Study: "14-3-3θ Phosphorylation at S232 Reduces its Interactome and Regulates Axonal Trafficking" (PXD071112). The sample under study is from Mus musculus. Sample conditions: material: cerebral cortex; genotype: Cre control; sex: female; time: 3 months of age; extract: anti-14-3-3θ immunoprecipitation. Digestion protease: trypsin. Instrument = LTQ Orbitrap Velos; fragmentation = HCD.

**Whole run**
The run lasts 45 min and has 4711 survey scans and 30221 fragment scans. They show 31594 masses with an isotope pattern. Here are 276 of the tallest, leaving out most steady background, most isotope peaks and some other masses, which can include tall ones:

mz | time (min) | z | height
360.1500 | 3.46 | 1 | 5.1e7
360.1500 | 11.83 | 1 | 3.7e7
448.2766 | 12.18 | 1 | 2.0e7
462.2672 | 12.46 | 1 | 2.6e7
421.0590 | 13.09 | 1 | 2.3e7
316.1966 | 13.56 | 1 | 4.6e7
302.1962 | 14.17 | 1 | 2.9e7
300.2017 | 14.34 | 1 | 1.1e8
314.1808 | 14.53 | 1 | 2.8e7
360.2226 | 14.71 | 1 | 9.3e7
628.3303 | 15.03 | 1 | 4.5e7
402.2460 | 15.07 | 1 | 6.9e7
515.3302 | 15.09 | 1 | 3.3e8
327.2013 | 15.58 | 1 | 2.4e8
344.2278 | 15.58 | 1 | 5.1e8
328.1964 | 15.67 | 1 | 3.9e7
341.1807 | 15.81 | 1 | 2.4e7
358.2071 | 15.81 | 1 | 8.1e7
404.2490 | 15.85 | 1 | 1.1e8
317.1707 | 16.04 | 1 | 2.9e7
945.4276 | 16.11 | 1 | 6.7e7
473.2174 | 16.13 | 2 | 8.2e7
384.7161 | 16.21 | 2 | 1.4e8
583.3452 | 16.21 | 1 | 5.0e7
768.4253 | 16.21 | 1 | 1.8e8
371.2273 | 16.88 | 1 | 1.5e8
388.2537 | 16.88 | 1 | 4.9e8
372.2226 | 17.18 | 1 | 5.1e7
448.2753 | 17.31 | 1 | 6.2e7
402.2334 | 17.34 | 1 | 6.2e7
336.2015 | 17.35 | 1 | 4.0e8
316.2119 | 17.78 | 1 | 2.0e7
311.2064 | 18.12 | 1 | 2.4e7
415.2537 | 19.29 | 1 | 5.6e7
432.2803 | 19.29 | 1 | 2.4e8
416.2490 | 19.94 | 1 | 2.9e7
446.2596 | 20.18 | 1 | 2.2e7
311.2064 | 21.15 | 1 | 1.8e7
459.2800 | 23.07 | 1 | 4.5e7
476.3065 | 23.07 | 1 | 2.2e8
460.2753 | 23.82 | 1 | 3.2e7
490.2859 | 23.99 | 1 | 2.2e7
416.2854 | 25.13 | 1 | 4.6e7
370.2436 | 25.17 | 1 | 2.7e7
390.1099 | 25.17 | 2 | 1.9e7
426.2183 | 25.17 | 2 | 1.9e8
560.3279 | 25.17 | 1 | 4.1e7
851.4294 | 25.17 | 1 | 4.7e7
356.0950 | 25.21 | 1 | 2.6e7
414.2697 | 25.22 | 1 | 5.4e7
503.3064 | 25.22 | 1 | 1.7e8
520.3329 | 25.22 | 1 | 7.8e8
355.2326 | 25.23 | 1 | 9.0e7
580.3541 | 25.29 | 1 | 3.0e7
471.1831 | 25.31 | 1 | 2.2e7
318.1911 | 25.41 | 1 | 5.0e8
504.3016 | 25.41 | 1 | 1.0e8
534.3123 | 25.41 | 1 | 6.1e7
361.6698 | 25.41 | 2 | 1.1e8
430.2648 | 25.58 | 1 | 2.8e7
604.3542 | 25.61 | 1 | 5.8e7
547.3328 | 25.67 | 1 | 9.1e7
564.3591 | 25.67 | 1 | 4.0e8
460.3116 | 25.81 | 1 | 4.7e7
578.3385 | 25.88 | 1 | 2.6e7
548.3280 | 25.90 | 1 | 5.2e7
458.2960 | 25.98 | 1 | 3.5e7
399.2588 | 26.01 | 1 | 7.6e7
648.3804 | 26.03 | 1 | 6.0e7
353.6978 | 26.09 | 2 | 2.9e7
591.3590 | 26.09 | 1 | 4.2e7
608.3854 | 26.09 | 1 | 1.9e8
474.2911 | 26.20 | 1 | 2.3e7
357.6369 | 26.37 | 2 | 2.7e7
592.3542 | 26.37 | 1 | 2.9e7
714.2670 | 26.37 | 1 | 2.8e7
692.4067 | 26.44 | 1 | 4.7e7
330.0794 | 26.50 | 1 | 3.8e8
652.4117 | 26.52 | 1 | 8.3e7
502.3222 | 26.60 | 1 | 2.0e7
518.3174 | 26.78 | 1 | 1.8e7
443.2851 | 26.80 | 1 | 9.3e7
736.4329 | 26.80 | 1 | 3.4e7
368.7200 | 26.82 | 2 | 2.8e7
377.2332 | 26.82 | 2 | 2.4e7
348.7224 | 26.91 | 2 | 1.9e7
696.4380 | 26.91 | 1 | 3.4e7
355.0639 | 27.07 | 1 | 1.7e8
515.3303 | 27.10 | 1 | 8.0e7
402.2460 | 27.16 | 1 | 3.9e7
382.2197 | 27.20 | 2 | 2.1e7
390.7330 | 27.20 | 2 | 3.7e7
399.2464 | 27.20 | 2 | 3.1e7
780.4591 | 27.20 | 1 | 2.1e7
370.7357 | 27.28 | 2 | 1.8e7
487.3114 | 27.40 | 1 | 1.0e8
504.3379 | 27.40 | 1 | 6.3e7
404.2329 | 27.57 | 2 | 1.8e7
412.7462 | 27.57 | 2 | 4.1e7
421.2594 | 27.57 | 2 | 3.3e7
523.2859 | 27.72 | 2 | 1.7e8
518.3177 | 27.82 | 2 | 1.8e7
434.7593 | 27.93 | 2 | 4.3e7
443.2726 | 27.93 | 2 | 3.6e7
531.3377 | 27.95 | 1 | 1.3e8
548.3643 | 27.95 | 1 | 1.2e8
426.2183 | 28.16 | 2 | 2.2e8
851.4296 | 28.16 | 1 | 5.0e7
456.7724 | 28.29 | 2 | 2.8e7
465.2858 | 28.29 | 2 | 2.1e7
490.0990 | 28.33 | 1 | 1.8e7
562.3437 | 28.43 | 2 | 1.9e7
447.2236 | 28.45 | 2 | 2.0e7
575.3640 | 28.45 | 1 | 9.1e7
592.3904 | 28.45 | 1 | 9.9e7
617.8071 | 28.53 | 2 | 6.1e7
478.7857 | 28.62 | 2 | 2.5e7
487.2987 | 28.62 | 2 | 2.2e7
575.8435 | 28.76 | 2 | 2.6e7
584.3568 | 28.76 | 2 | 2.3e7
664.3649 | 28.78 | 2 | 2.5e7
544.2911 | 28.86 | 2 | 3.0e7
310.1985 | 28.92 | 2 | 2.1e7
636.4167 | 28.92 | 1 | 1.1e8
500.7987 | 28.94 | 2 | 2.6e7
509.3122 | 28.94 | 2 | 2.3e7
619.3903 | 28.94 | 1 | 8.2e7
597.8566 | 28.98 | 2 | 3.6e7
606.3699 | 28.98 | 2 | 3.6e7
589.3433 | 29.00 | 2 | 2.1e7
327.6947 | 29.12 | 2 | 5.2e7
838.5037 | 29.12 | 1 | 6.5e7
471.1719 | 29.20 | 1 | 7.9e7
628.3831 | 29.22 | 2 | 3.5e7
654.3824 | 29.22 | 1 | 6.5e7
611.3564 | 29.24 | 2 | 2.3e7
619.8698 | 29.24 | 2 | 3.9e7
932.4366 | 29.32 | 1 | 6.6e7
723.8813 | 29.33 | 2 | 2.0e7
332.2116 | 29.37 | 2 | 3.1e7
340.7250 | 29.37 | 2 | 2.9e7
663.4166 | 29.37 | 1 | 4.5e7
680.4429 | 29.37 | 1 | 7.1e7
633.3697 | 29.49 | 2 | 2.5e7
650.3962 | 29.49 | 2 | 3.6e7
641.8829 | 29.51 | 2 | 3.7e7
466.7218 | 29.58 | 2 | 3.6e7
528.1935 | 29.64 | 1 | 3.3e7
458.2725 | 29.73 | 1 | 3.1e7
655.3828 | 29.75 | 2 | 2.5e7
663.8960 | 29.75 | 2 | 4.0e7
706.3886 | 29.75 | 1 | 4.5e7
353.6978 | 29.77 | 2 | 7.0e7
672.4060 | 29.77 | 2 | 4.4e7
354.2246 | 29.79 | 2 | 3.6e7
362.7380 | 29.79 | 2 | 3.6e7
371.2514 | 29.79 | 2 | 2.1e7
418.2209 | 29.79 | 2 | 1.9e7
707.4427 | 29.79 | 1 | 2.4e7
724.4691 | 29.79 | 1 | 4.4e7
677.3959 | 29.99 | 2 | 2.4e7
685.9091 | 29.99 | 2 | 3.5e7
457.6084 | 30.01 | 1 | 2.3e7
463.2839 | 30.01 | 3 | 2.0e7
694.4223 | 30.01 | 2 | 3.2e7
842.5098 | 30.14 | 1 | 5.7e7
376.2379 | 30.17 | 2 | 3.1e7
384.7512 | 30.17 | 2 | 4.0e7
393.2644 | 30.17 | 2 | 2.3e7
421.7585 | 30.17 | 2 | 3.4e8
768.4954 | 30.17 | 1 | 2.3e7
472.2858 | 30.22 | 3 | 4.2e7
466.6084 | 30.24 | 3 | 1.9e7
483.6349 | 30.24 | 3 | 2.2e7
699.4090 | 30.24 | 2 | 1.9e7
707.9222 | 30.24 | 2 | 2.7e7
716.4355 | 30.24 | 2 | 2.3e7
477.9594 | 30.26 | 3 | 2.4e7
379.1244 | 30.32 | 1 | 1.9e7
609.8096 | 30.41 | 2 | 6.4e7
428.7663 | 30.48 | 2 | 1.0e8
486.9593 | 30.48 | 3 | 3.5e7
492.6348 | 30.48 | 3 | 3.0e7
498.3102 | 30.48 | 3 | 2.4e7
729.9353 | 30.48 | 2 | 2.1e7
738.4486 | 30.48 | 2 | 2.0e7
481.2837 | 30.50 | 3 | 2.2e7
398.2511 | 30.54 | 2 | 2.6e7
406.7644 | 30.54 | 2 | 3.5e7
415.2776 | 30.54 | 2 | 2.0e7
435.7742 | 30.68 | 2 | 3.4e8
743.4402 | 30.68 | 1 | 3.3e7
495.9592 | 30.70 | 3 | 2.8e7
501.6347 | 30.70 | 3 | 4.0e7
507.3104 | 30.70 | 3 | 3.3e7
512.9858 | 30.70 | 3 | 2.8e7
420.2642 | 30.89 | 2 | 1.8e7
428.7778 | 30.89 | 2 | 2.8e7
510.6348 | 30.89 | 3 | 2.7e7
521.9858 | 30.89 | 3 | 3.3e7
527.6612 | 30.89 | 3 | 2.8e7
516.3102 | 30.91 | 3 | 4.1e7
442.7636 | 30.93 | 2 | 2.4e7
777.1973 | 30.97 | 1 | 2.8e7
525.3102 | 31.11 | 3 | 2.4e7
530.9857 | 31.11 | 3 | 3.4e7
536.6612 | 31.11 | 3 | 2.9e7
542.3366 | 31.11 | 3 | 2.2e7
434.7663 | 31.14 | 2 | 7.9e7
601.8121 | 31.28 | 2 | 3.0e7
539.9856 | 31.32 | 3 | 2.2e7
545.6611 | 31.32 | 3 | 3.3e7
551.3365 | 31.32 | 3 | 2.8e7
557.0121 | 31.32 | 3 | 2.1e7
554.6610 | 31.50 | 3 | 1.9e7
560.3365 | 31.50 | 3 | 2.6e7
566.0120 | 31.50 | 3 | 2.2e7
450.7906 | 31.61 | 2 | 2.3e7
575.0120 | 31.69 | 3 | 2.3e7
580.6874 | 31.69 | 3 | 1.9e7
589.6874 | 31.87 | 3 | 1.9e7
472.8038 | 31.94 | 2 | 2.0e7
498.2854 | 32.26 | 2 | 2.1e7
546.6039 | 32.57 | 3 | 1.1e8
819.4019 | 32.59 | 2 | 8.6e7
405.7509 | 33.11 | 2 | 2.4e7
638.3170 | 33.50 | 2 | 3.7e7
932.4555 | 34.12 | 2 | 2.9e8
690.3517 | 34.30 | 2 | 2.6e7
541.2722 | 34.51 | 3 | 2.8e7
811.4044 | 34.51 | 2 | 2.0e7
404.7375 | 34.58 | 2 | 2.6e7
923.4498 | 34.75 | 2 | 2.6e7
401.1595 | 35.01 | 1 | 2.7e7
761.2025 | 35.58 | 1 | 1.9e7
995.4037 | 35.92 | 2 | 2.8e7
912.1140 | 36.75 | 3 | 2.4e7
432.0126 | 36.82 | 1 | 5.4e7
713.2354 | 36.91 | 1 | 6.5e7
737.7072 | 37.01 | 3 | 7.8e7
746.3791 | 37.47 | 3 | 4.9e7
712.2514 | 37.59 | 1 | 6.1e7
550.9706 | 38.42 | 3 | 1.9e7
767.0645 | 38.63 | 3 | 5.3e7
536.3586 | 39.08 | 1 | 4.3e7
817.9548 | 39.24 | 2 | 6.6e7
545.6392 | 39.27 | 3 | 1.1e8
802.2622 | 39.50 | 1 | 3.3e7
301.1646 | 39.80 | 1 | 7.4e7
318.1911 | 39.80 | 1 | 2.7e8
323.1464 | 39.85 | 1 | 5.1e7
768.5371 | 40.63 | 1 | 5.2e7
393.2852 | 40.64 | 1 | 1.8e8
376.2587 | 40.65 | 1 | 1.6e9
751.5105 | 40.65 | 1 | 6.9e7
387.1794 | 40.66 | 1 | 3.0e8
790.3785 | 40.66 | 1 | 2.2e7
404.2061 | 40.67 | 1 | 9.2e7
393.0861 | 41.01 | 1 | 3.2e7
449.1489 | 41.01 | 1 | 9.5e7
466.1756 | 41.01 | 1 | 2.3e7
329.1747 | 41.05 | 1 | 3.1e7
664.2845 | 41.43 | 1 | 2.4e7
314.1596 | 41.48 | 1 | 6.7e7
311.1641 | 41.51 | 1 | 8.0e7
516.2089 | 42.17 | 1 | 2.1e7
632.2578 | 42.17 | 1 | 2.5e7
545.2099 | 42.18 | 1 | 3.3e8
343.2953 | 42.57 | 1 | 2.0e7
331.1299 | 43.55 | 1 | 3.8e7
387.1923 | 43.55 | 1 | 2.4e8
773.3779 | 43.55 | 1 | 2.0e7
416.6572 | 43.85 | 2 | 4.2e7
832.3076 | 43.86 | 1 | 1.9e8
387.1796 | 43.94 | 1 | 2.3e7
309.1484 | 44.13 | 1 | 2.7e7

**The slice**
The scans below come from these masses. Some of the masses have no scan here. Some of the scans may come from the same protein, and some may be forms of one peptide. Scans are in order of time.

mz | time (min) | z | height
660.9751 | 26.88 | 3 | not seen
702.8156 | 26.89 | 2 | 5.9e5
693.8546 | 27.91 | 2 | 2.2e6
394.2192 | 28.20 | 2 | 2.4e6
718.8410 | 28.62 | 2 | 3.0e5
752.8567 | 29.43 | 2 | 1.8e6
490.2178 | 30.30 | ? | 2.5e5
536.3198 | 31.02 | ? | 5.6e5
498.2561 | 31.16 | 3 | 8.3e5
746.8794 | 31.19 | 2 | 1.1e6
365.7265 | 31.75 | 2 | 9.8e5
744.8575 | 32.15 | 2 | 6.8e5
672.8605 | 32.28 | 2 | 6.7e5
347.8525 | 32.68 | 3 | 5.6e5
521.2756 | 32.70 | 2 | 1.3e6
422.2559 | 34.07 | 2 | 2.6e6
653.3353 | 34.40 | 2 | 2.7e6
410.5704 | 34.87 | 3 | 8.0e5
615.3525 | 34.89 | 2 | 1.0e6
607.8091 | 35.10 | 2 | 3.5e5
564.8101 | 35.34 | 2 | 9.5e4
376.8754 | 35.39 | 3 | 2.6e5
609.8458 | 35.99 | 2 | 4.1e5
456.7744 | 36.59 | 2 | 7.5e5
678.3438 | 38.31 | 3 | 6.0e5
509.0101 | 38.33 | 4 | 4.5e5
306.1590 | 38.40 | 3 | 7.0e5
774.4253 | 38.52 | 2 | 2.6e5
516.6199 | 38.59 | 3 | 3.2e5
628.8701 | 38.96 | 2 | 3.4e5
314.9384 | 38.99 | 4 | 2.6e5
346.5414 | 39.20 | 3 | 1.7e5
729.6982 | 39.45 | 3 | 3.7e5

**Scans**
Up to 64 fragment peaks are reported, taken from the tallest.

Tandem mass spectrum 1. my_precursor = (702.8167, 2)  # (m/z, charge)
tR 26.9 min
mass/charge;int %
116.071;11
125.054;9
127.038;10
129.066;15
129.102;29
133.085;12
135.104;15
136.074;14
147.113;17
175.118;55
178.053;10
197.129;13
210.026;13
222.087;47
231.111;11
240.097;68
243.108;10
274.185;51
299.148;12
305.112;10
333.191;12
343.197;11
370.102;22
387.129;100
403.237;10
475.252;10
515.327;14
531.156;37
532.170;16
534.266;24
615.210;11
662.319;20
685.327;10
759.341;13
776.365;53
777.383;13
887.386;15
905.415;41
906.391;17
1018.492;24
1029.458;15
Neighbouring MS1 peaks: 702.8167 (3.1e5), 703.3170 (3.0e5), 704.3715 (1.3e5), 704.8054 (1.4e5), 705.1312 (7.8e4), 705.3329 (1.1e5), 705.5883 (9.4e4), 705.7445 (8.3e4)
Fragment matches: y1 (175.118) | b2-H2O (222.087) | b2 (240.097) | int. NQ (243.108) | y2 (274.185) | b3-NH3 (370.102) | b3 (387.129) | y4 (534.266) | y5 (662.319) | y6-NH3 (759.341) | y6 (776.365) | y7-H2O (887.386) | y7 (905.415) | y8 (1018.492)
Best hit: [-17.0265]-QQM[+15.9949]LENQMEVR
Chance of being right: 0.99
Source protein: Spectrin beta chain, non-erythrocytic 1 (Sptbn1, Q62261)

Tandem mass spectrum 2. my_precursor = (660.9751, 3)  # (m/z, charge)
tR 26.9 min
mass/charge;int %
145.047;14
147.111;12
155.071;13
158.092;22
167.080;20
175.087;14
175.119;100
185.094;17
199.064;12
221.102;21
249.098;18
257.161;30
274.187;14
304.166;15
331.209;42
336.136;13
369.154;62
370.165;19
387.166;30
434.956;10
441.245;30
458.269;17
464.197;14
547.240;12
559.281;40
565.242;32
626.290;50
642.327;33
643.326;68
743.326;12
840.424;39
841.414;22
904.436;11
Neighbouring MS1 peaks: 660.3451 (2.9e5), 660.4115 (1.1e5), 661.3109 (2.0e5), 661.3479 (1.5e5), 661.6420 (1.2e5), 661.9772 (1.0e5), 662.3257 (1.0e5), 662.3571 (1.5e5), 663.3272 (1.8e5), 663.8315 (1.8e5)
Fragment matches: y1-NH3 (158.092) | y1 (175.119) | a2 (221.102) | b2 (249.098) | y2 (304.166) | b3 (336.136) | b4 (464.197) | b5-H2O (547.240) | y5 (559.281) | b5 (565.242) | y6-CH4SO (642.327) | y8 (904.436)
Best hit: [-17.0265]-QHSQTPSTLNPTM[+15.9949]PASER
Chance of being right: 0.90
Source protein: Ras/Rap GTPase-activating protein SynGAP (Syngap1, F6SEU4)

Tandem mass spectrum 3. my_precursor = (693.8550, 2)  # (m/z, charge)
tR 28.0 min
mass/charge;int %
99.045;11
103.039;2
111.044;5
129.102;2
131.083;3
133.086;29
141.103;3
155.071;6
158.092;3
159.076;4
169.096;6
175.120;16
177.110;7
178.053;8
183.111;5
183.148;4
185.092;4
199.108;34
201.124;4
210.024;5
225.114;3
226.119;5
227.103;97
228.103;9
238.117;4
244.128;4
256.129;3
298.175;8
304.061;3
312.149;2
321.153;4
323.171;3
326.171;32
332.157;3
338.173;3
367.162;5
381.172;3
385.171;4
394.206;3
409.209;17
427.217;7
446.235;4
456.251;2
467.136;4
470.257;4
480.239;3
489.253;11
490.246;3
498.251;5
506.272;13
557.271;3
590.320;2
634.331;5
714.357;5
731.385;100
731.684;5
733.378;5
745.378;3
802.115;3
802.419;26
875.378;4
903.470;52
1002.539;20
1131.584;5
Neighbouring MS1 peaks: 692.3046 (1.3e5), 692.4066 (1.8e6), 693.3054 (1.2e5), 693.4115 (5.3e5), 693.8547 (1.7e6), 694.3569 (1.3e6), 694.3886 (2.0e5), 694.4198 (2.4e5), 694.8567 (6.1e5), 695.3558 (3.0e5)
Fragment matches: a2 (131.083) | int. AP-CO (141.103) | y1-NH3 (158.092) | b2 (159.076) | int. AP (169.096) | y1 (175.120) | int. VT-H2O (183.111) | int. PE-CO (199.108) | int. VT (201.124) | int. APG (226.119) | int. PE (227.103) | b3-H2O (238.117) | b3 (256.129) | y2-NH3 (321.153) | int. PGAP (323.171) | int. PEV (326.171) | b4-H2O (367.162) | b4 (385.171) | int. PGAPA (394.206) | int. PEVT (427.217) | y4-NH3 (489.253) | y4 (506.272) | int. PGAPAY (557.271) | y6 (634.331) | y7-NH3 (714.357) | y7 (731.385) | y8 (802.419) | y9 (903.470) | y10 (1002.539) | y11 (1131.584)
Best hit: SAPEVTAPGAPAYR
Chance of being right: 0.99
Source protein: Unconventional myosin-Va (Myo5a, Q99104)

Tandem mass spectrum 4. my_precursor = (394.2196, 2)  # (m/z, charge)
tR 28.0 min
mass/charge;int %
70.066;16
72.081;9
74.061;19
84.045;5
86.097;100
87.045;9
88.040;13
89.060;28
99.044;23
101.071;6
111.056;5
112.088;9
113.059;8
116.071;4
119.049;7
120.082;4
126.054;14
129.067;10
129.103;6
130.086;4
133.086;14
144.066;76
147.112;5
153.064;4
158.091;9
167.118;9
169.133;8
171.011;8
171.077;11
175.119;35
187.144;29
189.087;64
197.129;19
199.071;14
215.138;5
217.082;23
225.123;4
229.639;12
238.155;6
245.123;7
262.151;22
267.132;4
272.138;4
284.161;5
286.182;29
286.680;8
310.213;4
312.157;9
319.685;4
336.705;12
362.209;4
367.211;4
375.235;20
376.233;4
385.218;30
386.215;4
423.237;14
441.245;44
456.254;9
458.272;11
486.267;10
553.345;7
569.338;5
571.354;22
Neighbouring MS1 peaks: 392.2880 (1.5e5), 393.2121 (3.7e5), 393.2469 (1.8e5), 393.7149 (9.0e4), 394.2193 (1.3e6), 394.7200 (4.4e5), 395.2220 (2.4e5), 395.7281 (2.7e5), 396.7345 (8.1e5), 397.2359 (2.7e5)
Fragment matches: imm P (70.066) | imm T (74.061) | imm L/I (86.097) | a1 (88.040) | imm R-NH3 (112.088) | y1-NH3 (158.091) | int. P[+15.9949]G (171.077) | y1 (175.119) | int. TL-CO (187.144) | a2 (189.087) | int. TL-H2O (197.129) | b2-H2O (199.071) | int. TL (215.138) | b2 (217.082) | y4++ (229.639) | int. LP[+15.9949]G (284.161) | y5++ (286.182) | b3-H2O (312.157) | y6++ (336.705) | y4-NH3 (441.245) | y4 (458.272) | y5 (571.354)
Best hit: DTLP[+15.9949]GLR
Chance of being right: 0.45
Source protein: Dynamin-1 (Dnm1, P39053), if the peptide is right

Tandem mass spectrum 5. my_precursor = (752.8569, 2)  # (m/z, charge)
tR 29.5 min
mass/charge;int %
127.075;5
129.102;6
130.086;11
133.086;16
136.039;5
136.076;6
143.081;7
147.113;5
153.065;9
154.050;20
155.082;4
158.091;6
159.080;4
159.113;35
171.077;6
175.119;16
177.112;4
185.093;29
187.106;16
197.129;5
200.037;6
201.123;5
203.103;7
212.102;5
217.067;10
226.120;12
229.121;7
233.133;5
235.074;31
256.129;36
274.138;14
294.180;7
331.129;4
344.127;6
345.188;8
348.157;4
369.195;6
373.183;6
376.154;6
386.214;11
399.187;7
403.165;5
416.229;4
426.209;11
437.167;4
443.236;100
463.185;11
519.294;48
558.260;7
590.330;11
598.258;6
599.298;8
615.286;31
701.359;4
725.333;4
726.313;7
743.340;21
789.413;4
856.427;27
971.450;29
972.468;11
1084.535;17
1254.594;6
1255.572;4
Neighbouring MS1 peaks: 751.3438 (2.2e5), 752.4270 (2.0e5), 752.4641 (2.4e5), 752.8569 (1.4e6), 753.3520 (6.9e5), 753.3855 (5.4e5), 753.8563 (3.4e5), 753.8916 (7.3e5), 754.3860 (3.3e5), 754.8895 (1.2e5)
Fragment matches: int. GP (155.082) | y1-NH3 (158.091) | a2 (159.113) | y1 (175.119) | b2 (187.106) | int. GPG (212.102) | int. SM[+15.9949] (235.074) | b3-H2O (256.129) | b3 (274.138) | int. SM[+15.9949]L (348.157) | int. M[+15.9949]LD (376.154) | y4 (386.214) | b4-H2O (403.165) | y5-NH3 (426.209) | y5 (443.236) | int. SM[+15.9949]LD (463.185) | y6 (558.260) | y7-NH3 (598.258) | y7 (615.286) | y8-H2O (725.333) | y8-NH3 (726.313) | y8 (743.340) | y9 (856.427) | y10 (971.450) | y11 (1084.535) | b13-H2O (1255.572)
Best hit: SVSM[+15.9949]LDLQGDGPGGR
Chance of being right: 0.99
Source protein: Ras/Rap GTPase-activating protein SynGAP (Syngap1, F6SEU4)

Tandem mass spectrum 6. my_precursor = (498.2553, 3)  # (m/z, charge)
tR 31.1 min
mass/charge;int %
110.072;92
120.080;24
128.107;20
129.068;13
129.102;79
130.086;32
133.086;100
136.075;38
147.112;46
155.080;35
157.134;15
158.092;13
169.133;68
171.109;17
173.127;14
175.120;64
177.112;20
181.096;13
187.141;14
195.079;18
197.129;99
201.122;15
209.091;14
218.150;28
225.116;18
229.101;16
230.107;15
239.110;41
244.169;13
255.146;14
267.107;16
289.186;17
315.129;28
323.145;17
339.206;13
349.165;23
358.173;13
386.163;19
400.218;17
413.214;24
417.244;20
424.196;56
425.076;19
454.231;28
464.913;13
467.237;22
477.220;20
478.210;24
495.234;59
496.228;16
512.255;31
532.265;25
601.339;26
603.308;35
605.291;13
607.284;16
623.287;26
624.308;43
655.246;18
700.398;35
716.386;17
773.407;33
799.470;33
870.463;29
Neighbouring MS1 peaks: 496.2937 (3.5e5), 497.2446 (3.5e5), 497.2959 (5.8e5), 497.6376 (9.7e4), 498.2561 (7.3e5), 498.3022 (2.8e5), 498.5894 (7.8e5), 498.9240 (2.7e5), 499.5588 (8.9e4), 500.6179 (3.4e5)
Fragment matches: imm H (110.072) | y1-H2O (129.102) | y1-NH3 (130.086) | y1 (147.112) | y2-NH3 (201.122) | y2 (218.150) | b2 (239.110) | y3 (289.186) | int. ADQ (315.129) | b3-H2O (349.165) | int. TQGA (358.173) | int. ADQA (386.163) | y4-NH3 (400.218) | y4 (417.244) | b4 (424.196) | int. PGLAD (454.231) | a5 (467.237) | b5-H2O (477.220) | b5-NH3 (478.210) | b5 (495.234) | y5 (532.265) | y6 (603.308) | b6 (623.287) | y7 (716.386) | y8 (773.407) | y9 (870.463)
Best hit: HTQGAQPGLADQAAK
Chance of being right: 0.99
Source protein: SRC kinase signaling inhibitor 1 (Srcin1, Q9QWI6)

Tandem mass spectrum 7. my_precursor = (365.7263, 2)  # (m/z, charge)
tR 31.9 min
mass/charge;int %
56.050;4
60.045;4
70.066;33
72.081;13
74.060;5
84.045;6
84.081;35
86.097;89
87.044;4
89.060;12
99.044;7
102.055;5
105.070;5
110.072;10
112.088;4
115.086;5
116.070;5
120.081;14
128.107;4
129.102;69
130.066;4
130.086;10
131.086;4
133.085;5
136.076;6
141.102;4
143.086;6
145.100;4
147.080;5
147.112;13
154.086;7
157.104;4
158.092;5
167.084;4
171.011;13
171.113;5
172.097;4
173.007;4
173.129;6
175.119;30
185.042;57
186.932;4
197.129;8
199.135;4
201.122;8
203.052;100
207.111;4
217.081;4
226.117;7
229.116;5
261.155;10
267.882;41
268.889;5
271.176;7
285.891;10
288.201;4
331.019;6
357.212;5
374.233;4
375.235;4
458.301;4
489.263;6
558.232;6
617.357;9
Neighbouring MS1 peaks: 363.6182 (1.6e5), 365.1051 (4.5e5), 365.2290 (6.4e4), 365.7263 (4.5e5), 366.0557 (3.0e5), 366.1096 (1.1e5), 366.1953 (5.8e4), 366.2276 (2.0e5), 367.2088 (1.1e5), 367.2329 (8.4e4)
Fragment matches: imm K-NH3 (84.081) | imm L/I (86.097) | y1-H2O (129.102) | y1-NH3 (130.086) | y1 (147.112) | a2 (201.122) | b2 (229.116) | y3 (261.155) | b3 (357.212) | y4 (374.233) | y6 (617.357)
Best hit: LDKIGGK
Chance of being right: 0.60
Source protein: Sickle tail protein (Skt, A2AQ25), if the peptide is right

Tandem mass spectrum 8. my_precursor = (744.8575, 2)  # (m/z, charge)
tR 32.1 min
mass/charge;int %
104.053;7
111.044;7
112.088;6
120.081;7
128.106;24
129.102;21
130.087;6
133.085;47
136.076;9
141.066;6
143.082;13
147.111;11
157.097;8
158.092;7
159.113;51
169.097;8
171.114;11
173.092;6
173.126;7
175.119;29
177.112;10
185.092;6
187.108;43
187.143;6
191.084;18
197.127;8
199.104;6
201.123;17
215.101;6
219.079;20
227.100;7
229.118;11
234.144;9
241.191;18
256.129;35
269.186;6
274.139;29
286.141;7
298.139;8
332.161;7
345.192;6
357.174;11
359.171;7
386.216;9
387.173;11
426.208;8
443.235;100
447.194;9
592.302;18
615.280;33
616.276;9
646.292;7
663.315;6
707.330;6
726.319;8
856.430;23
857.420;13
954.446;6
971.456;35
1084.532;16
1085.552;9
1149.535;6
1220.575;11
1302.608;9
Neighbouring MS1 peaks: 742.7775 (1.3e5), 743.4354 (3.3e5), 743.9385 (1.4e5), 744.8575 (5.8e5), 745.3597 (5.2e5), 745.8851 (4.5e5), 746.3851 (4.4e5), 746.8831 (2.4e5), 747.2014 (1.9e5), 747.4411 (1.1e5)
Relative to scan 5, the neutral mass is about 16.00 Da lighter. Shared peaks include that scan's b3, y1, y4, y5, y7, y9, y10 and y11.
Fragment matches: imm M (104.053) | imm R-NH3 (112.088) | y1-NH3 (158.092) | a2 (159.113) | b2-H2O (169.097) | y1 (175.119) | b2 (187.108) | int. SM-CO (191.084) | int. LD-CO (201.123) | int. SM (219.079) | int. LD (229.118) | b3-H2O (256.129) | b3 (274.139) | int. SML (332.161) | int. DLQ (357.174) | y4 (386.216) | b4-H2O (387.173) | y5-NH3 (426.208) | y5 (443.235) | y7 (615.280) | y8-NH3 (726.319) | y9 (856.430) | b8-NH3 (857.420) | y10 (971.456) | y11 (1084.532) | y13 (1302.608)
Best hit: SVSMLDLQGDGPGGR
Chance of being right: 0.99
Source protein: Ras/Rap GTPase-activating protein SynGAP (Syngap1, F6SEU4)

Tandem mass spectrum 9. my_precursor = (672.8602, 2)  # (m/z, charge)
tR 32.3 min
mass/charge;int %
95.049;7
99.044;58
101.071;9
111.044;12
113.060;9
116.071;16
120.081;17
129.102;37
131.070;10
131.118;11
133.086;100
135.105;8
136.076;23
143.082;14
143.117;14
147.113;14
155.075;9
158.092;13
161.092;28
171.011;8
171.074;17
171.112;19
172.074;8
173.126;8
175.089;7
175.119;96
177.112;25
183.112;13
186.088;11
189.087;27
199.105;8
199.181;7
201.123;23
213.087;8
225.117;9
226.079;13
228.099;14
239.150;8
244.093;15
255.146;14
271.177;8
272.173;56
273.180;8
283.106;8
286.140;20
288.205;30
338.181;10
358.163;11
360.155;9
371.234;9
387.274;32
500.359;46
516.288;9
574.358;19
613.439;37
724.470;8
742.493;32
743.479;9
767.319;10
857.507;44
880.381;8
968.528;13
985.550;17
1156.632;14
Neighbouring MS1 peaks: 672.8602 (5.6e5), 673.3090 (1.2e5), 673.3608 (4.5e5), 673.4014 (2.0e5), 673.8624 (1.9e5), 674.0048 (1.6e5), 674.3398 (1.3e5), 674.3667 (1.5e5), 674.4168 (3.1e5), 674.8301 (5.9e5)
Fragment matches: imm Q (101.071) | y1-NH3 (158.092) | a2 (161.092) | b2-H2O (171.074) | y1 (175.119) | b2 (189.087) | b3-H2O (228.099) | y2-NH3 (271.177) | y2 (288.205) | int. DEI (358.163) | b4 (360.155) | y3 (387.274) | y4 (500.359) | y5 (613.439) | y6-H2O (724.470) | y6 (742.493) | y7 (857.507) | y8-NH3 (968.528) | y8 (985.550) | y10 (1156.632)
Best hit: TSGNQDEILVIR
Chance of being right: 0.99
Source protein: Dynamin-1 (Dnm1, P39053)

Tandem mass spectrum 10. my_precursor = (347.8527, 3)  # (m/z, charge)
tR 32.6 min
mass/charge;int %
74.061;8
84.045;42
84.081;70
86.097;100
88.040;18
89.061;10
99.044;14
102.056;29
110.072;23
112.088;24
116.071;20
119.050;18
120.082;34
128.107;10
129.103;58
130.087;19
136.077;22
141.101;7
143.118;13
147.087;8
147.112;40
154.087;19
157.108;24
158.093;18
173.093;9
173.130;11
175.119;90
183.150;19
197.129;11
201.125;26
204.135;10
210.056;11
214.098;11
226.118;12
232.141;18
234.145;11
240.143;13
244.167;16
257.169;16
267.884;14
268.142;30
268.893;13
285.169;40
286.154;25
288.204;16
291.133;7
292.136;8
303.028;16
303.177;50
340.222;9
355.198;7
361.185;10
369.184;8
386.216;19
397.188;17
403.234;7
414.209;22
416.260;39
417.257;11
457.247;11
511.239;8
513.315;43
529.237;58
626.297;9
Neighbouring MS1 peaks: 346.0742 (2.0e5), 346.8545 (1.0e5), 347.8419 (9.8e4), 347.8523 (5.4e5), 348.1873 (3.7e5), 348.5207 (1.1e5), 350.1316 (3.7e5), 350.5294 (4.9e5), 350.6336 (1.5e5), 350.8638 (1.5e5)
Fragment matches: imm E-H2O (84.045) | imm L/I (86.097) | imm D (88.040) | imm E (102.056) | imm R-NH3 (112.088) | y1-H2O (157.108) | y1-NH3 (158.093) | y1 (175.119) | a2 (257.169) | b2-NH3 (268.142) | b2 (285.169) | y2-NH3 (286.154) | y2 (303.177) | b6-H2O++ (361.185) | a3 (386.216) | b3-NH3 (397.188) | b3 (414.209) | y3 (416.260) | y4 (513.315) | b4 (529.237) | b5 (626.297)
Best hit: RQEDPLQR
Chance of being right: 0.99
Source protein: SRC kinase signaling inhibitor 1 (Srcin1, Q9QWI6)

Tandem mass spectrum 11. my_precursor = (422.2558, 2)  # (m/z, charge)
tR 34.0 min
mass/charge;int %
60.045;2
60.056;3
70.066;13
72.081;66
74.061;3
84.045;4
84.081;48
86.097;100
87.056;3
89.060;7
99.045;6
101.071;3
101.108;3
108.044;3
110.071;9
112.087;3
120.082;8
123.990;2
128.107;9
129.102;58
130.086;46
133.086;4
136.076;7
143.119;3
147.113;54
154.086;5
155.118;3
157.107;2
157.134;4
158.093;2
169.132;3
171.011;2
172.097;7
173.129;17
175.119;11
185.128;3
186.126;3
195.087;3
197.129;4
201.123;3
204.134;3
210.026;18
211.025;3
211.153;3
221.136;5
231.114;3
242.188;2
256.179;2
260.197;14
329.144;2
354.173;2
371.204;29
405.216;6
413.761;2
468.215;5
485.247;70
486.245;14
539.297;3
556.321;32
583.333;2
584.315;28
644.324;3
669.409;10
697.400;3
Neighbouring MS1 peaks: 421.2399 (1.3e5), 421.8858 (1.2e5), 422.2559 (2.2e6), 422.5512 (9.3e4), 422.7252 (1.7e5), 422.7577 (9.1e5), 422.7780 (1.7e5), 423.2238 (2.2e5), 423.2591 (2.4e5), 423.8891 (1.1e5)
Fragment matches: imm V (72.081) | imm K-NH3 (84.081) | imm L/I (86.097) | imm N (87.056) | imm K (101.108) | imm R-NH3 (112.087) | y1-H2O (129.102) | y1-NH3 (130.086) | y1 (147.113) | y2-H2O (242.188) | b2 (256.179) | y2 (260.197) | int. VDN (329.144) | b3 (371.204) | b4-NH3 (468.215) | b4 (485.247) | a5 (556.321) | b5 (584.315) | a6 (669.409) | b6 (697.400)
Best hit: RVDNVLK
Chance of being right: 0.95
Source protein: Ras/Rap GTPase-activating protein SynGAP (Syngap1, F6SEU4)

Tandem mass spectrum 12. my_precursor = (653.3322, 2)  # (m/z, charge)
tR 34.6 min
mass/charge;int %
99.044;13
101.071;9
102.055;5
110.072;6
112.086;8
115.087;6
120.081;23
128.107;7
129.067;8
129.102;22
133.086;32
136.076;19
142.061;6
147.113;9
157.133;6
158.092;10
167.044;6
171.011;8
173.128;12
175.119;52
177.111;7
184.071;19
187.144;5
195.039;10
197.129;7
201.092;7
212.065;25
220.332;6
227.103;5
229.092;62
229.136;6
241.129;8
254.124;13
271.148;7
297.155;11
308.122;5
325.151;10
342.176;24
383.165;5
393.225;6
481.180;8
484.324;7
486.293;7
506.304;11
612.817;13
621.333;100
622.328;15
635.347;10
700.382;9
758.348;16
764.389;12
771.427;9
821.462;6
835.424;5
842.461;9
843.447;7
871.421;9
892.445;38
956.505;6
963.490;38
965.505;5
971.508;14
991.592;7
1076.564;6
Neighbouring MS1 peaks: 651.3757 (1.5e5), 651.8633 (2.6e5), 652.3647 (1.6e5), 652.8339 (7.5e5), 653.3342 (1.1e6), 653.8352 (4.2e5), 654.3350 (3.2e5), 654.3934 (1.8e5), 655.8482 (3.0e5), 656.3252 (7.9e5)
Fragment matches: imm E (102.055) | imm R-NH3 (112.086) | y1-NH3 (158.092) | y1 (175.119) | b2-NH3 (254.124) | b2 (271.148) | b3-NH3 (383.165) | parent-CH4SO++ (621.333) | b7 (758.348) | y6 (764.389) | y7-CH4SO (771.427) | y7 (835.424) | y8-CH4SO (842.461) | b8 (871.421) | y9-CH4SO (971.508)
Best hit: NREAASELLM[+15.9949]R
Chance of being right: 0.90
Source protein: Spectrin beta chain, non-erythrocytic 1 (Sptbn1, Q62261)
Likely co-fragmented peptide: NNLAGAEELFAR [z=2] - b2 (229.092) | b3 (342.176) | y4 (506.304) | y5 (635.347) | y8 (892.445) | y10 (1076.564)

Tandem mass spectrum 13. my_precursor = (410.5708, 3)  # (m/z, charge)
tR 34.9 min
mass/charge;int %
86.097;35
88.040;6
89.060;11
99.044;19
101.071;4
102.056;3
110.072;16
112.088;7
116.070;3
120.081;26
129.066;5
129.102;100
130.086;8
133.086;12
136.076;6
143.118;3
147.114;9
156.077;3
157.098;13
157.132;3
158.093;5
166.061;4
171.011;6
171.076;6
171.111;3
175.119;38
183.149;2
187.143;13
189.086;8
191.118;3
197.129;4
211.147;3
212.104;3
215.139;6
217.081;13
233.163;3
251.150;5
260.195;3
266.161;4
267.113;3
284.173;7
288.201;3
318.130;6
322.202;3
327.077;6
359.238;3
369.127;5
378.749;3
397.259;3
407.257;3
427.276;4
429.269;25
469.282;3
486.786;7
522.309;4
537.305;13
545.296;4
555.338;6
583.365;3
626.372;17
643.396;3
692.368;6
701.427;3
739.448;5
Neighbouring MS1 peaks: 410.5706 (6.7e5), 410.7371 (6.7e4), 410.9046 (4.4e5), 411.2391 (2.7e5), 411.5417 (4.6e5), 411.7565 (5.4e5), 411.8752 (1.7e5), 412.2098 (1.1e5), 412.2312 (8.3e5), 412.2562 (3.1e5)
Fragment matches: imm L/I (86.097) | imm D (88.040) | imm Q (101.071) | imm R-NH3 (112.088) | a2 (129.102) | b2 (157.098) | y1-NH3 (158.093) | y1 (175.119) | int. TL-CO (187.143) | int. TD-CO (189.086) | int. TL-H2O (197.129) | int. TL (215.139) | int. TD (217.081) | int. TDT (318.130) | y5++ (322.202) | y6++ (378.749) | y3-NH3 (427.276) | y7++ (429.269) | y8++ (486.786) | y9++ (537.305) | y4-NH3 (555.338) | y5-NH3 (626.372) | y5 (643.396) | y6-NH3 (739.448)
Best hit: GVTDTLAQIRR
Chance of being right: 0.99
Source protein: SRC kinase signaling inhibitor 1 (Srcin1, Q9QWI6)

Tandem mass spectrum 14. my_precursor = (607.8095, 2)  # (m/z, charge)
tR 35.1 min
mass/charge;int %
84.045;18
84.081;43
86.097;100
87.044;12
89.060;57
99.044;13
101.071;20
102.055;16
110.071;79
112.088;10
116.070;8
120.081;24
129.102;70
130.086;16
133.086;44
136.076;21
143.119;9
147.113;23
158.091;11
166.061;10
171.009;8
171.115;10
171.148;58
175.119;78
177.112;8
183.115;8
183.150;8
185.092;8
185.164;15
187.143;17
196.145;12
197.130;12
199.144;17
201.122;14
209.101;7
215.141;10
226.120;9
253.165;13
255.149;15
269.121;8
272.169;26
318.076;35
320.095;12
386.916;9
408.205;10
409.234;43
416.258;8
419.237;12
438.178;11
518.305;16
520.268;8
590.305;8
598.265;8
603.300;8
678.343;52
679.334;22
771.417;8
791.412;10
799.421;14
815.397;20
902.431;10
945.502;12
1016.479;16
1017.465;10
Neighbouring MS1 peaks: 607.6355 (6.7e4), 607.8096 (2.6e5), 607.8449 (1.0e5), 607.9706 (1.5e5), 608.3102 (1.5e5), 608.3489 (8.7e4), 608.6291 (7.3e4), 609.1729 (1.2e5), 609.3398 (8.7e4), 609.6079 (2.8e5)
Fragment matches: imm H (110.071) | imm R-NH3 (112.088) | imm F (120.081) | y1-NH3 (158.091) | a2 (171.148) | y1 (175.119) | b2 (199.144) | y2-NH3 (255.149) | y2 (272.169) | y6++ (408.205) | y3 (419.237) | y4 (518.305) | y5 (678.343) | y6 (815.397) | y7 (902.431) | y8 (1016.479)
Best hit: VVNSHC[+57.0215]VFPR
Chance of being right: 0.99
Source protein: Ras/Rap GTPase-activating protein SynGAP (Syngap1, F6SEU4)

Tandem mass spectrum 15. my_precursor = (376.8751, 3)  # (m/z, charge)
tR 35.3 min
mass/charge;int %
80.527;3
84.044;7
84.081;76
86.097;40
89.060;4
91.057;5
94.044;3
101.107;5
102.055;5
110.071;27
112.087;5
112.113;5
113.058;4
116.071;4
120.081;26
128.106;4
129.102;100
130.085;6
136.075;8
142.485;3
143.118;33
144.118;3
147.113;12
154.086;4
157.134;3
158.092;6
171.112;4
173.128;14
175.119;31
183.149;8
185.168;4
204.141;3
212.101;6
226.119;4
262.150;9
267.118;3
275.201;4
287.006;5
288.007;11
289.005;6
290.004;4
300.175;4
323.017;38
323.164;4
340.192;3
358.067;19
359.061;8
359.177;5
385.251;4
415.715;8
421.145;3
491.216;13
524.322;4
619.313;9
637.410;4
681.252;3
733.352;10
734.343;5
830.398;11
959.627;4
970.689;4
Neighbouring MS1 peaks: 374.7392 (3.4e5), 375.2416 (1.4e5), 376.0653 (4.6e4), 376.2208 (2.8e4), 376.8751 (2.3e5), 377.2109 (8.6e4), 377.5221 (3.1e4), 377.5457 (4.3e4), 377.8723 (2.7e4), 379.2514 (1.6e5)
Fragment matches: imm K-NH3 (84.081) | imm K (101.107) | imm R-NH3 (112.087) | a2 (143.118) | y1-NH3 (158.092) | b2 (171.112) | y1 (175.119) | y2 (262.150) | y7++ (415.715) | y4 (491.216) | y5 (619.313) | y6 (733.352) | y7 (830.398)
Best hit: AVKPNKDNSR
Chance of being right: 0.99
Source protein: Ras/Rap GTPase-activating protein SynGAP (Syngap1, F6SEU4)

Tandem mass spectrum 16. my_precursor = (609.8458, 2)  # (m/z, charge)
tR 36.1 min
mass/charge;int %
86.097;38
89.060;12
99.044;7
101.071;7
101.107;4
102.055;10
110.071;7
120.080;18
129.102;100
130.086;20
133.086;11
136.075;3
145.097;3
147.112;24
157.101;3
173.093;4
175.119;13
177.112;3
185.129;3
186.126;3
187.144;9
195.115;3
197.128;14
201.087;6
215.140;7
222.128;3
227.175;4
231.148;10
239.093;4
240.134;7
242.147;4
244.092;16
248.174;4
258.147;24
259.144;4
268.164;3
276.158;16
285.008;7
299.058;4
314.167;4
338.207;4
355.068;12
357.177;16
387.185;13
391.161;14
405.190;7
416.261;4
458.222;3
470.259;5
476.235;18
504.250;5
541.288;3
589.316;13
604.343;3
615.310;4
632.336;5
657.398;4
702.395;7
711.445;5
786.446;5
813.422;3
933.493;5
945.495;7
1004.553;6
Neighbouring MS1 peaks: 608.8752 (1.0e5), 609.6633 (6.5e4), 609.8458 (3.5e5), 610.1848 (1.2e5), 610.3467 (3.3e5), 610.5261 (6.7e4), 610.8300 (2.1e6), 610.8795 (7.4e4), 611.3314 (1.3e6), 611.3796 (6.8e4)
Fragment matches: imm L/I (86.097) | imm Q (101.071) | imm E (102.055) | imm F (120.080) | y1 (175.119) | a2 (187.144) | b2-H2O (197.128) | b2 (215.140) | b3-H2O (268.164) | y3 (416.261) | y5 (657.398) | y6 (786.446) | y8 (1004.553)
Best hit: ITAFEQLIQR
Chance of being right: 0.99
Source protein: Sorbin and SH3 domain-containing protein 1 (Sorbs1, Q62417)

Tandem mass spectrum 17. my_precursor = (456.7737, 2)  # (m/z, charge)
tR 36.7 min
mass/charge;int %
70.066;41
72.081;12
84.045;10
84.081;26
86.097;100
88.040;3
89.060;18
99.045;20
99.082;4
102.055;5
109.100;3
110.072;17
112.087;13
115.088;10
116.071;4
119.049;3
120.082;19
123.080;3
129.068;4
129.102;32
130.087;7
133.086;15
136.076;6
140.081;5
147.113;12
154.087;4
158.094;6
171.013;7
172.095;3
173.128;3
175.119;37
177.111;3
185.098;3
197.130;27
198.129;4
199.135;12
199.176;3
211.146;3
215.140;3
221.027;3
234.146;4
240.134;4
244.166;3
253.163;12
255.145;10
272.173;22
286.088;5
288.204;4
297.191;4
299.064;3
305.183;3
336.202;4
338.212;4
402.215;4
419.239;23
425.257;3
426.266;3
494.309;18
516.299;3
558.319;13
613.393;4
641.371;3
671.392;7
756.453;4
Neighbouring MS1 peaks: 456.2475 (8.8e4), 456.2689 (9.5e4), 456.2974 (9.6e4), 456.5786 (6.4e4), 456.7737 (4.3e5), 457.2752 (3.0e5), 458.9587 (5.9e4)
Fragment matches: imm P (70.066) | a1 (84.045) | imm L/I (86.097) | imm R-NH3 (112.087) | imm F (120.082) | y1-NH3 (158.094) | y1 (175.119) | a2 (197.130) | y2-NH3 (255.145) | y2 (272.173) | y5-NH3++ (336.202) | b3 (338.212) | y3-NH3 (402.215) | y3 (419.239) | b4 (494.309) | y4-NH3 (558.319) | b5 (641.371) | y5-NH3 (671.392)
Best hit: [-17.0265]-QLLRFPR
Chance of being right: 0.95
Source protein: Disintegrin and metalloproteinase domain-containing protein 22 (Adam22, Q9R1V6)

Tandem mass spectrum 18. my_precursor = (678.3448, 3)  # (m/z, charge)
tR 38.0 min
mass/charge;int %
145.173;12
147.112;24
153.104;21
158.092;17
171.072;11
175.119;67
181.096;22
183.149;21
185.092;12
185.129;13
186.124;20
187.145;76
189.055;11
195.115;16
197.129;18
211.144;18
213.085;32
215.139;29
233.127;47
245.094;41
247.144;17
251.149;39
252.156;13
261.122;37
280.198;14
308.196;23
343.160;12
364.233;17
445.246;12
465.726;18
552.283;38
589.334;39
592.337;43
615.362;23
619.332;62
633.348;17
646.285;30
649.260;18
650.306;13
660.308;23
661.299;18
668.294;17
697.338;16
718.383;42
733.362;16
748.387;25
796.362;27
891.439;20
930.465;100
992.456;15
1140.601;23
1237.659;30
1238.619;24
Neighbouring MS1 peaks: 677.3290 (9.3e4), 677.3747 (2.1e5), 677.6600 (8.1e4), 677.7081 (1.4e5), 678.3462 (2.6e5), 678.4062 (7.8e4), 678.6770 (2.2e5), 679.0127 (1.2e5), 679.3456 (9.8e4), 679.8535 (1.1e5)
Fragment matches: y1-NH3 (158.092) | y1 (175.119) | b3++ (195.115) | int. PPL (308.196) | b4 (552.283) | y6 (589.334) | y12++ (619.332) | y7 (718.383) | b6 (796.362) | y9 (930.465) | y11 (1140.601) | y12 (1237.659)
Best hit: KYPYPM[+15.9949]PPLPDEGKTAGR
Chance of being right: 0.90
Source protein: Disintegrin and metalloproteinase domain-containing protein 22 (Adam22, Q9R1V6)

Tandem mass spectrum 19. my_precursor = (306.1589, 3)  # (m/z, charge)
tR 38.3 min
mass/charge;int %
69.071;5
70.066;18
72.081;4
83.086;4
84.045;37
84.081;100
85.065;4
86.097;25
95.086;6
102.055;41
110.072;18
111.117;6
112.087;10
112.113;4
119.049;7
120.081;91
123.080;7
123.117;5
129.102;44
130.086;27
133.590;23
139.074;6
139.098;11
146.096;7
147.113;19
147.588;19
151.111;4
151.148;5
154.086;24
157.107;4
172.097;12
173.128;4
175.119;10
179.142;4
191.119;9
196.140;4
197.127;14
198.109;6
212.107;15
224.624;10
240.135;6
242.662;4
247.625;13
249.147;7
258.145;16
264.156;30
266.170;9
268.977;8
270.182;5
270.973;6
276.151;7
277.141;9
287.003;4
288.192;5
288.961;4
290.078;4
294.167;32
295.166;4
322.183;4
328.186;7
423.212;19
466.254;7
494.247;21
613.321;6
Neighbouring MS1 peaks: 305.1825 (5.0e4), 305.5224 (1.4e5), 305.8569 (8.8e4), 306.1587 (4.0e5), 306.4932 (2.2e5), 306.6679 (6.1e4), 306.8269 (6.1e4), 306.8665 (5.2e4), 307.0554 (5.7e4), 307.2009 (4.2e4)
Fragment matches: imm E-H2O (84.045) | imm K-NH3 (84.081) | imm E (102.055) | imm H (110.072) | imm R-NH3 (112.087) | imm F (120.081) | y1-H2O (129.102) | y1-NH3 (130.086) | b2-NH3++ (139.074) | y1 (147.113) | b2++ (147.588) | b3++ (212.107) | b4++ (247.625) | y2-H2O (258.145) | a2 (266.170) | y2 (276.151) | b2-NH3 (277.141) | b2 (294.167) | b3 (423.212) | a4 (466.254) | b4 (494.247)
Best hit: RHEAFEK
Chance of being right: 0.95
Source protein: Spectrin beta chain, non-erythrocytic 1 (Sptbn1, Q62261) (or a close relative)

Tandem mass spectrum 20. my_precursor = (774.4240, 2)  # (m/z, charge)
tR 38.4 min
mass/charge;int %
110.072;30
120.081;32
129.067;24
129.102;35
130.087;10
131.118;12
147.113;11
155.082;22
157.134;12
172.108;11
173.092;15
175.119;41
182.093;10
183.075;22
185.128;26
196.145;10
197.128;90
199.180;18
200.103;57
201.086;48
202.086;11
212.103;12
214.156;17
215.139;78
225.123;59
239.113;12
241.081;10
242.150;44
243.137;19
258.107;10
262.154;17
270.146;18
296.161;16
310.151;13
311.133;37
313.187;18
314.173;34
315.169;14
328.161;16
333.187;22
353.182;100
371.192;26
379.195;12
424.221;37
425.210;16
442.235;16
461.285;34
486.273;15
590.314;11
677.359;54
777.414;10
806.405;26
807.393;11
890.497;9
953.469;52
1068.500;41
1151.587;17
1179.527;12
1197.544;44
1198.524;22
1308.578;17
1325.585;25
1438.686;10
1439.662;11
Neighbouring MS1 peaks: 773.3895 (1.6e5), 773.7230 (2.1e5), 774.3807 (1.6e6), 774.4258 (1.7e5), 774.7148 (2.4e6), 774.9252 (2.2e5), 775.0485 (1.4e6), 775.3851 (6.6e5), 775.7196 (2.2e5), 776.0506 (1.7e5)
Fragment matches: y1 (175.119) | b2 (202.086) | b3 (315.169) | y4 (486.273) | y6 (777.414) | y7 (890.497)
Best hit: NSLETLLYKPVDR
Chance of being right: 0.90
Source protein: Breakpoint cluster region protein (Bcr, Q6PAJ1)
Likely co-fragmented peptide: ELQAQIAELQEDFESEKASR [z=3] - y2 (262.154) | y3 (333.187) | b3 (371.192) | y4 (461.285) | y6 (677.359) | y7 (806.405) | y8 (953.469) | y9 (1068.500) | y10 (1197.544) | y12 (1438.686)

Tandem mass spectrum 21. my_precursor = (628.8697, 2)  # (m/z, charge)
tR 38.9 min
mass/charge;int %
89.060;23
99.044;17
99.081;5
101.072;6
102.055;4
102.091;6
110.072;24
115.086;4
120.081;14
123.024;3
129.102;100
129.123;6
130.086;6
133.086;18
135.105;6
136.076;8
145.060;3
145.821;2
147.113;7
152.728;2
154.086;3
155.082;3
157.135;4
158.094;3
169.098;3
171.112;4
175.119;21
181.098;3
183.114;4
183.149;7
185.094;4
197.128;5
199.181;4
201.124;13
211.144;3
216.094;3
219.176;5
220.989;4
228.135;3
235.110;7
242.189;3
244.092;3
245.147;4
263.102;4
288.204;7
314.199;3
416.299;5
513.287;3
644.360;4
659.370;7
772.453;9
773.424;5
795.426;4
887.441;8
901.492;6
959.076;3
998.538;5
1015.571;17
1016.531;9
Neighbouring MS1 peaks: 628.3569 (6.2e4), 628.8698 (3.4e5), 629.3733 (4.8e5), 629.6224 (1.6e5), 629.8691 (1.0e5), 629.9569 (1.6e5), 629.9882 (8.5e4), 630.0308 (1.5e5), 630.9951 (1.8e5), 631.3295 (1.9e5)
Fragment matches: imm E (102.055) | y1-NH3 (158.094) | y1 (175.119) | b2 (242.189) | y2 (288.204) | y4-H2O (513.287) | y5 (644.360) | y6 (773.424) | y7 (887.441) | y8-NH3 (998.538) | y8 (1015.571)
Best hit: KLKNELNELR
Chance of being right: 0.98
Source protein: Unconventional myosin-Va (Myo5a, Q99104)

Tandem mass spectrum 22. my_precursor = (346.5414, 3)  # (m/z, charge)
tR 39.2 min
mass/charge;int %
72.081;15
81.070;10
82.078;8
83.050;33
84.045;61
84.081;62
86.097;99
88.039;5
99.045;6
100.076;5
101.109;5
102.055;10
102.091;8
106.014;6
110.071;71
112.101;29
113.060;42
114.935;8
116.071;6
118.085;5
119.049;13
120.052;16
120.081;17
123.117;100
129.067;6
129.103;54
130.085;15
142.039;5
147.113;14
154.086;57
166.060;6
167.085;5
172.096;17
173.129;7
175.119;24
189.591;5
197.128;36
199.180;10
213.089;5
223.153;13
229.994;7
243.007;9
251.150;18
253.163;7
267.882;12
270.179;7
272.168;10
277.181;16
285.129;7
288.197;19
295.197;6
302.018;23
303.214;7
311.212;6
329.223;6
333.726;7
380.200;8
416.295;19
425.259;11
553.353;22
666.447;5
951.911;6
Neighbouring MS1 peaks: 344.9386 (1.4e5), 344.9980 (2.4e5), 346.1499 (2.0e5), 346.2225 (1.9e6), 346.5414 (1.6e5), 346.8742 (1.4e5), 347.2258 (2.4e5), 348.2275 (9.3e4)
Fragment matches: imm E-H2O (84.045) | imm K-NH3 (84.081) | imm L/I (86.097) | a1 (102.055) | imm H (110.071) | y1-H2O (129.103) | y1-NH3 (130.085) | y1 (147.113) | y4++ (277.181) | y2 (303.214) | y5++ (333.726) | y3 (416.295) | y4 (553.353) | y5 (666.447)
Best hit: EEILHLRK
Chance of being right: 0.98
Source protein: Huntingtin-associated protein 1 (Hap1, O35668)

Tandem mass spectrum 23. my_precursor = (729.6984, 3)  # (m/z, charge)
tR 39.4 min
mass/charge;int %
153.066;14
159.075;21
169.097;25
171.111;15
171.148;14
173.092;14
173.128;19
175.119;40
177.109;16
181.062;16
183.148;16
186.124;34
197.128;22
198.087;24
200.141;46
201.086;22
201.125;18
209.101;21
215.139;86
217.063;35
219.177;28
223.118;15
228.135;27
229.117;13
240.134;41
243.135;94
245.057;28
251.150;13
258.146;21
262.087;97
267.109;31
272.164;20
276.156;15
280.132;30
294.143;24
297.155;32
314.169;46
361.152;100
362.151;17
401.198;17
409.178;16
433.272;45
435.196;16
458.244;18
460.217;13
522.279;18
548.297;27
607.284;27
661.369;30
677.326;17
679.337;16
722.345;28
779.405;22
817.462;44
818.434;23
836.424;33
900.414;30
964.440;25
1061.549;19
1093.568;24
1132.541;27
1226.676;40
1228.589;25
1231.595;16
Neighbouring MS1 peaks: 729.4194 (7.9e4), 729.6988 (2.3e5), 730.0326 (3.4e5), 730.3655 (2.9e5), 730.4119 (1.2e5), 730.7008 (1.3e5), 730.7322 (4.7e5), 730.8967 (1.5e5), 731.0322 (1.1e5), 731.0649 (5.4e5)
Fragment matches: b2-CH4SO (198.087) | b2-NH3 (245.057) | b2 (262.087) | y2 (294.143) | b3-CH4SO (297.155) | b3 (361.152) | y3 (409.178) | b4 (460.217) | y13++ (679.337) | y7-CH4SO (779.405) | y8-CH4SO (836.424) | y8 (900.414) | y12 (1228.589)
Best hit: M[+15.9949]NVVVSALEASGLGPSHLDM[+15.9949]K
Chance of being right: 0.90
Source protein: Huntingtin-associated protein 1 (Hap1, O35668)

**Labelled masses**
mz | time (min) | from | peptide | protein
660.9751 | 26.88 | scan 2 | [-17.0265]-QHSQTPSTLNPTM[+15.9949]PASER | Syngap1
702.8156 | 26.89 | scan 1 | [-17.0265]-QQM[+15.9949]LENQMEVR | Sptbn1
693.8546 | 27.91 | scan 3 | SAPEVTAPGAPAYR | Myo5a
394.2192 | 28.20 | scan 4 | DTLP[+15.9949]GLR (only a guess) | Dnm1, if the peptide is right
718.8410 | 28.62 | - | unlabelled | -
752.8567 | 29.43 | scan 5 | SVSM[+15.9949]LDLQGDGPGGR | Syngap1
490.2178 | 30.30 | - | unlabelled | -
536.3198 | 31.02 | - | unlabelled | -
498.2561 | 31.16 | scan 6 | HTQGAQPGLADQAAK | Srcin1
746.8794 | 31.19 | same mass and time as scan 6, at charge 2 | HTQGAQPGLADQAAK | Srcin1
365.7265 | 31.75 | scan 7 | LDKIGGK (uncertain) | Skt, if the peptide is right
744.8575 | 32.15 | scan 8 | SVSMLDLQGDGPGGR | Syngap1
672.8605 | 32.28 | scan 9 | TSGNQDEILVIR | Dnm1
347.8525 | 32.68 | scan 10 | RQEDPLQR | Srcin1
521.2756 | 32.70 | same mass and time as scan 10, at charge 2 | RQEDPLQR | Srcin1
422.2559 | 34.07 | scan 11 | RVDNVLK | Syngap1
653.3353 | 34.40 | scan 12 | NREAASELLM[+15.9949]R | Sptbn1
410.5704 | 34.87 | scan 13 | GVTDTLAQIRR | Srcin1
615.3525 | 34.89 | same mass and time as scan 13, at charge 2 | GVTDTLAQIRR | Srcin1
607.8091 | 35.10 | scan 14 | VVNSHC[+57.0215]VFPR | Syngap1
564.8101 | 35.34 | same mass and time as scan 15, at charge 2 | AVKPNKDNSR | Syngap1
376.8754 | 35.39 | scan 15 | AVKPNKDNSR | Syngap1
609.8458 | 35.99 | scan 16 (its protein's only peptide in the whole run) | ITAFEQLIQR | Sorbs1 (rests on one peptide)
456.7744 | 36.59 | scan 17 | [-17.0265]-QLLRFPR | Adam22
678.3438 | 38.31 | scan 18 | KYPYPM[+15.9949]PPLPDEGKTAGR | Adam22
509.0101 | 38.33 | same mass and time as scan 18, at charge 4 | KYPYPM[+15.9949]PPLPDEGKTAGR | Adam22
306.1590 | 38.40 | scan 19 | RHEAFEK | Sptbn1 (or a close relative)
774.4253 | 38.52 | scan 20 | NSLETLLYKPVDR | Bcr
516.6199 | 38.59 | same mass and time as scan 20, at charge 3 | NSLETLLYKPVDR | Bcr
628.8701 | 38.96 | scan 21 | KLKNELNELR | Myo5a
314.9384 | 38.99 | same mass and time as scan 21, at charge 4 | KLKNELNELR | Myo5a
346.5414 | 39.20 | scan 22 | EEILHLRK | Hap1
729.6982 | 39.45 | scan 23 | M[+15.9949]NVVVSALEASGLGPSHLDM[+15.9949]K | Hap1

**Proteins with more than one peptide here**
- Scans 1, 12 and 19: 3 peptides of Spectrin beta chain, non-erythrocytic 1 (Sptbn1, Q62261). These scans cover residues 1260-1270, 1422-1432 and 2058-2064 of its 2363 residues. 1 of the peptides could also come from a close relative.
- Scans 2, 5, 8, 11, 14 and 15: 5 peptides of Ras/Rap GTPase-activating protein SynGAP (Syngap1, F6SEU4). These scans cover residues 249-265, 554-563, 840-854 and 1133-1150 of its 1340 residues.
- Scans 3 and 21: 2 peptides of Unconventional myosin-Va (Myo5a, Q99104). These scans cover residues 1217-1226 and 1233-1246 of its 1853 residues.
- Scans 6, 10 and 13: 3 peptides of SRC kinase signaling inhibitor 1 (Srcin1, Q9QWI6). These scans cover residues 189-203, 770-777 and 884-894 of its 1250 residues.
- Scans 17 and 18: 2 peptides of Disintegrin and metalloproteinase domain-containing protein 22 (Adam22, Q9R1V6). These scans cover residues 224-230 and 877-894 of its 904 residues.
- Scans 22 and 23: 2 peptides of Huntingtin-associated protein 1 (Hap1, O35668). These scans cover residues 193-200 and 532-552 of its 628 residues.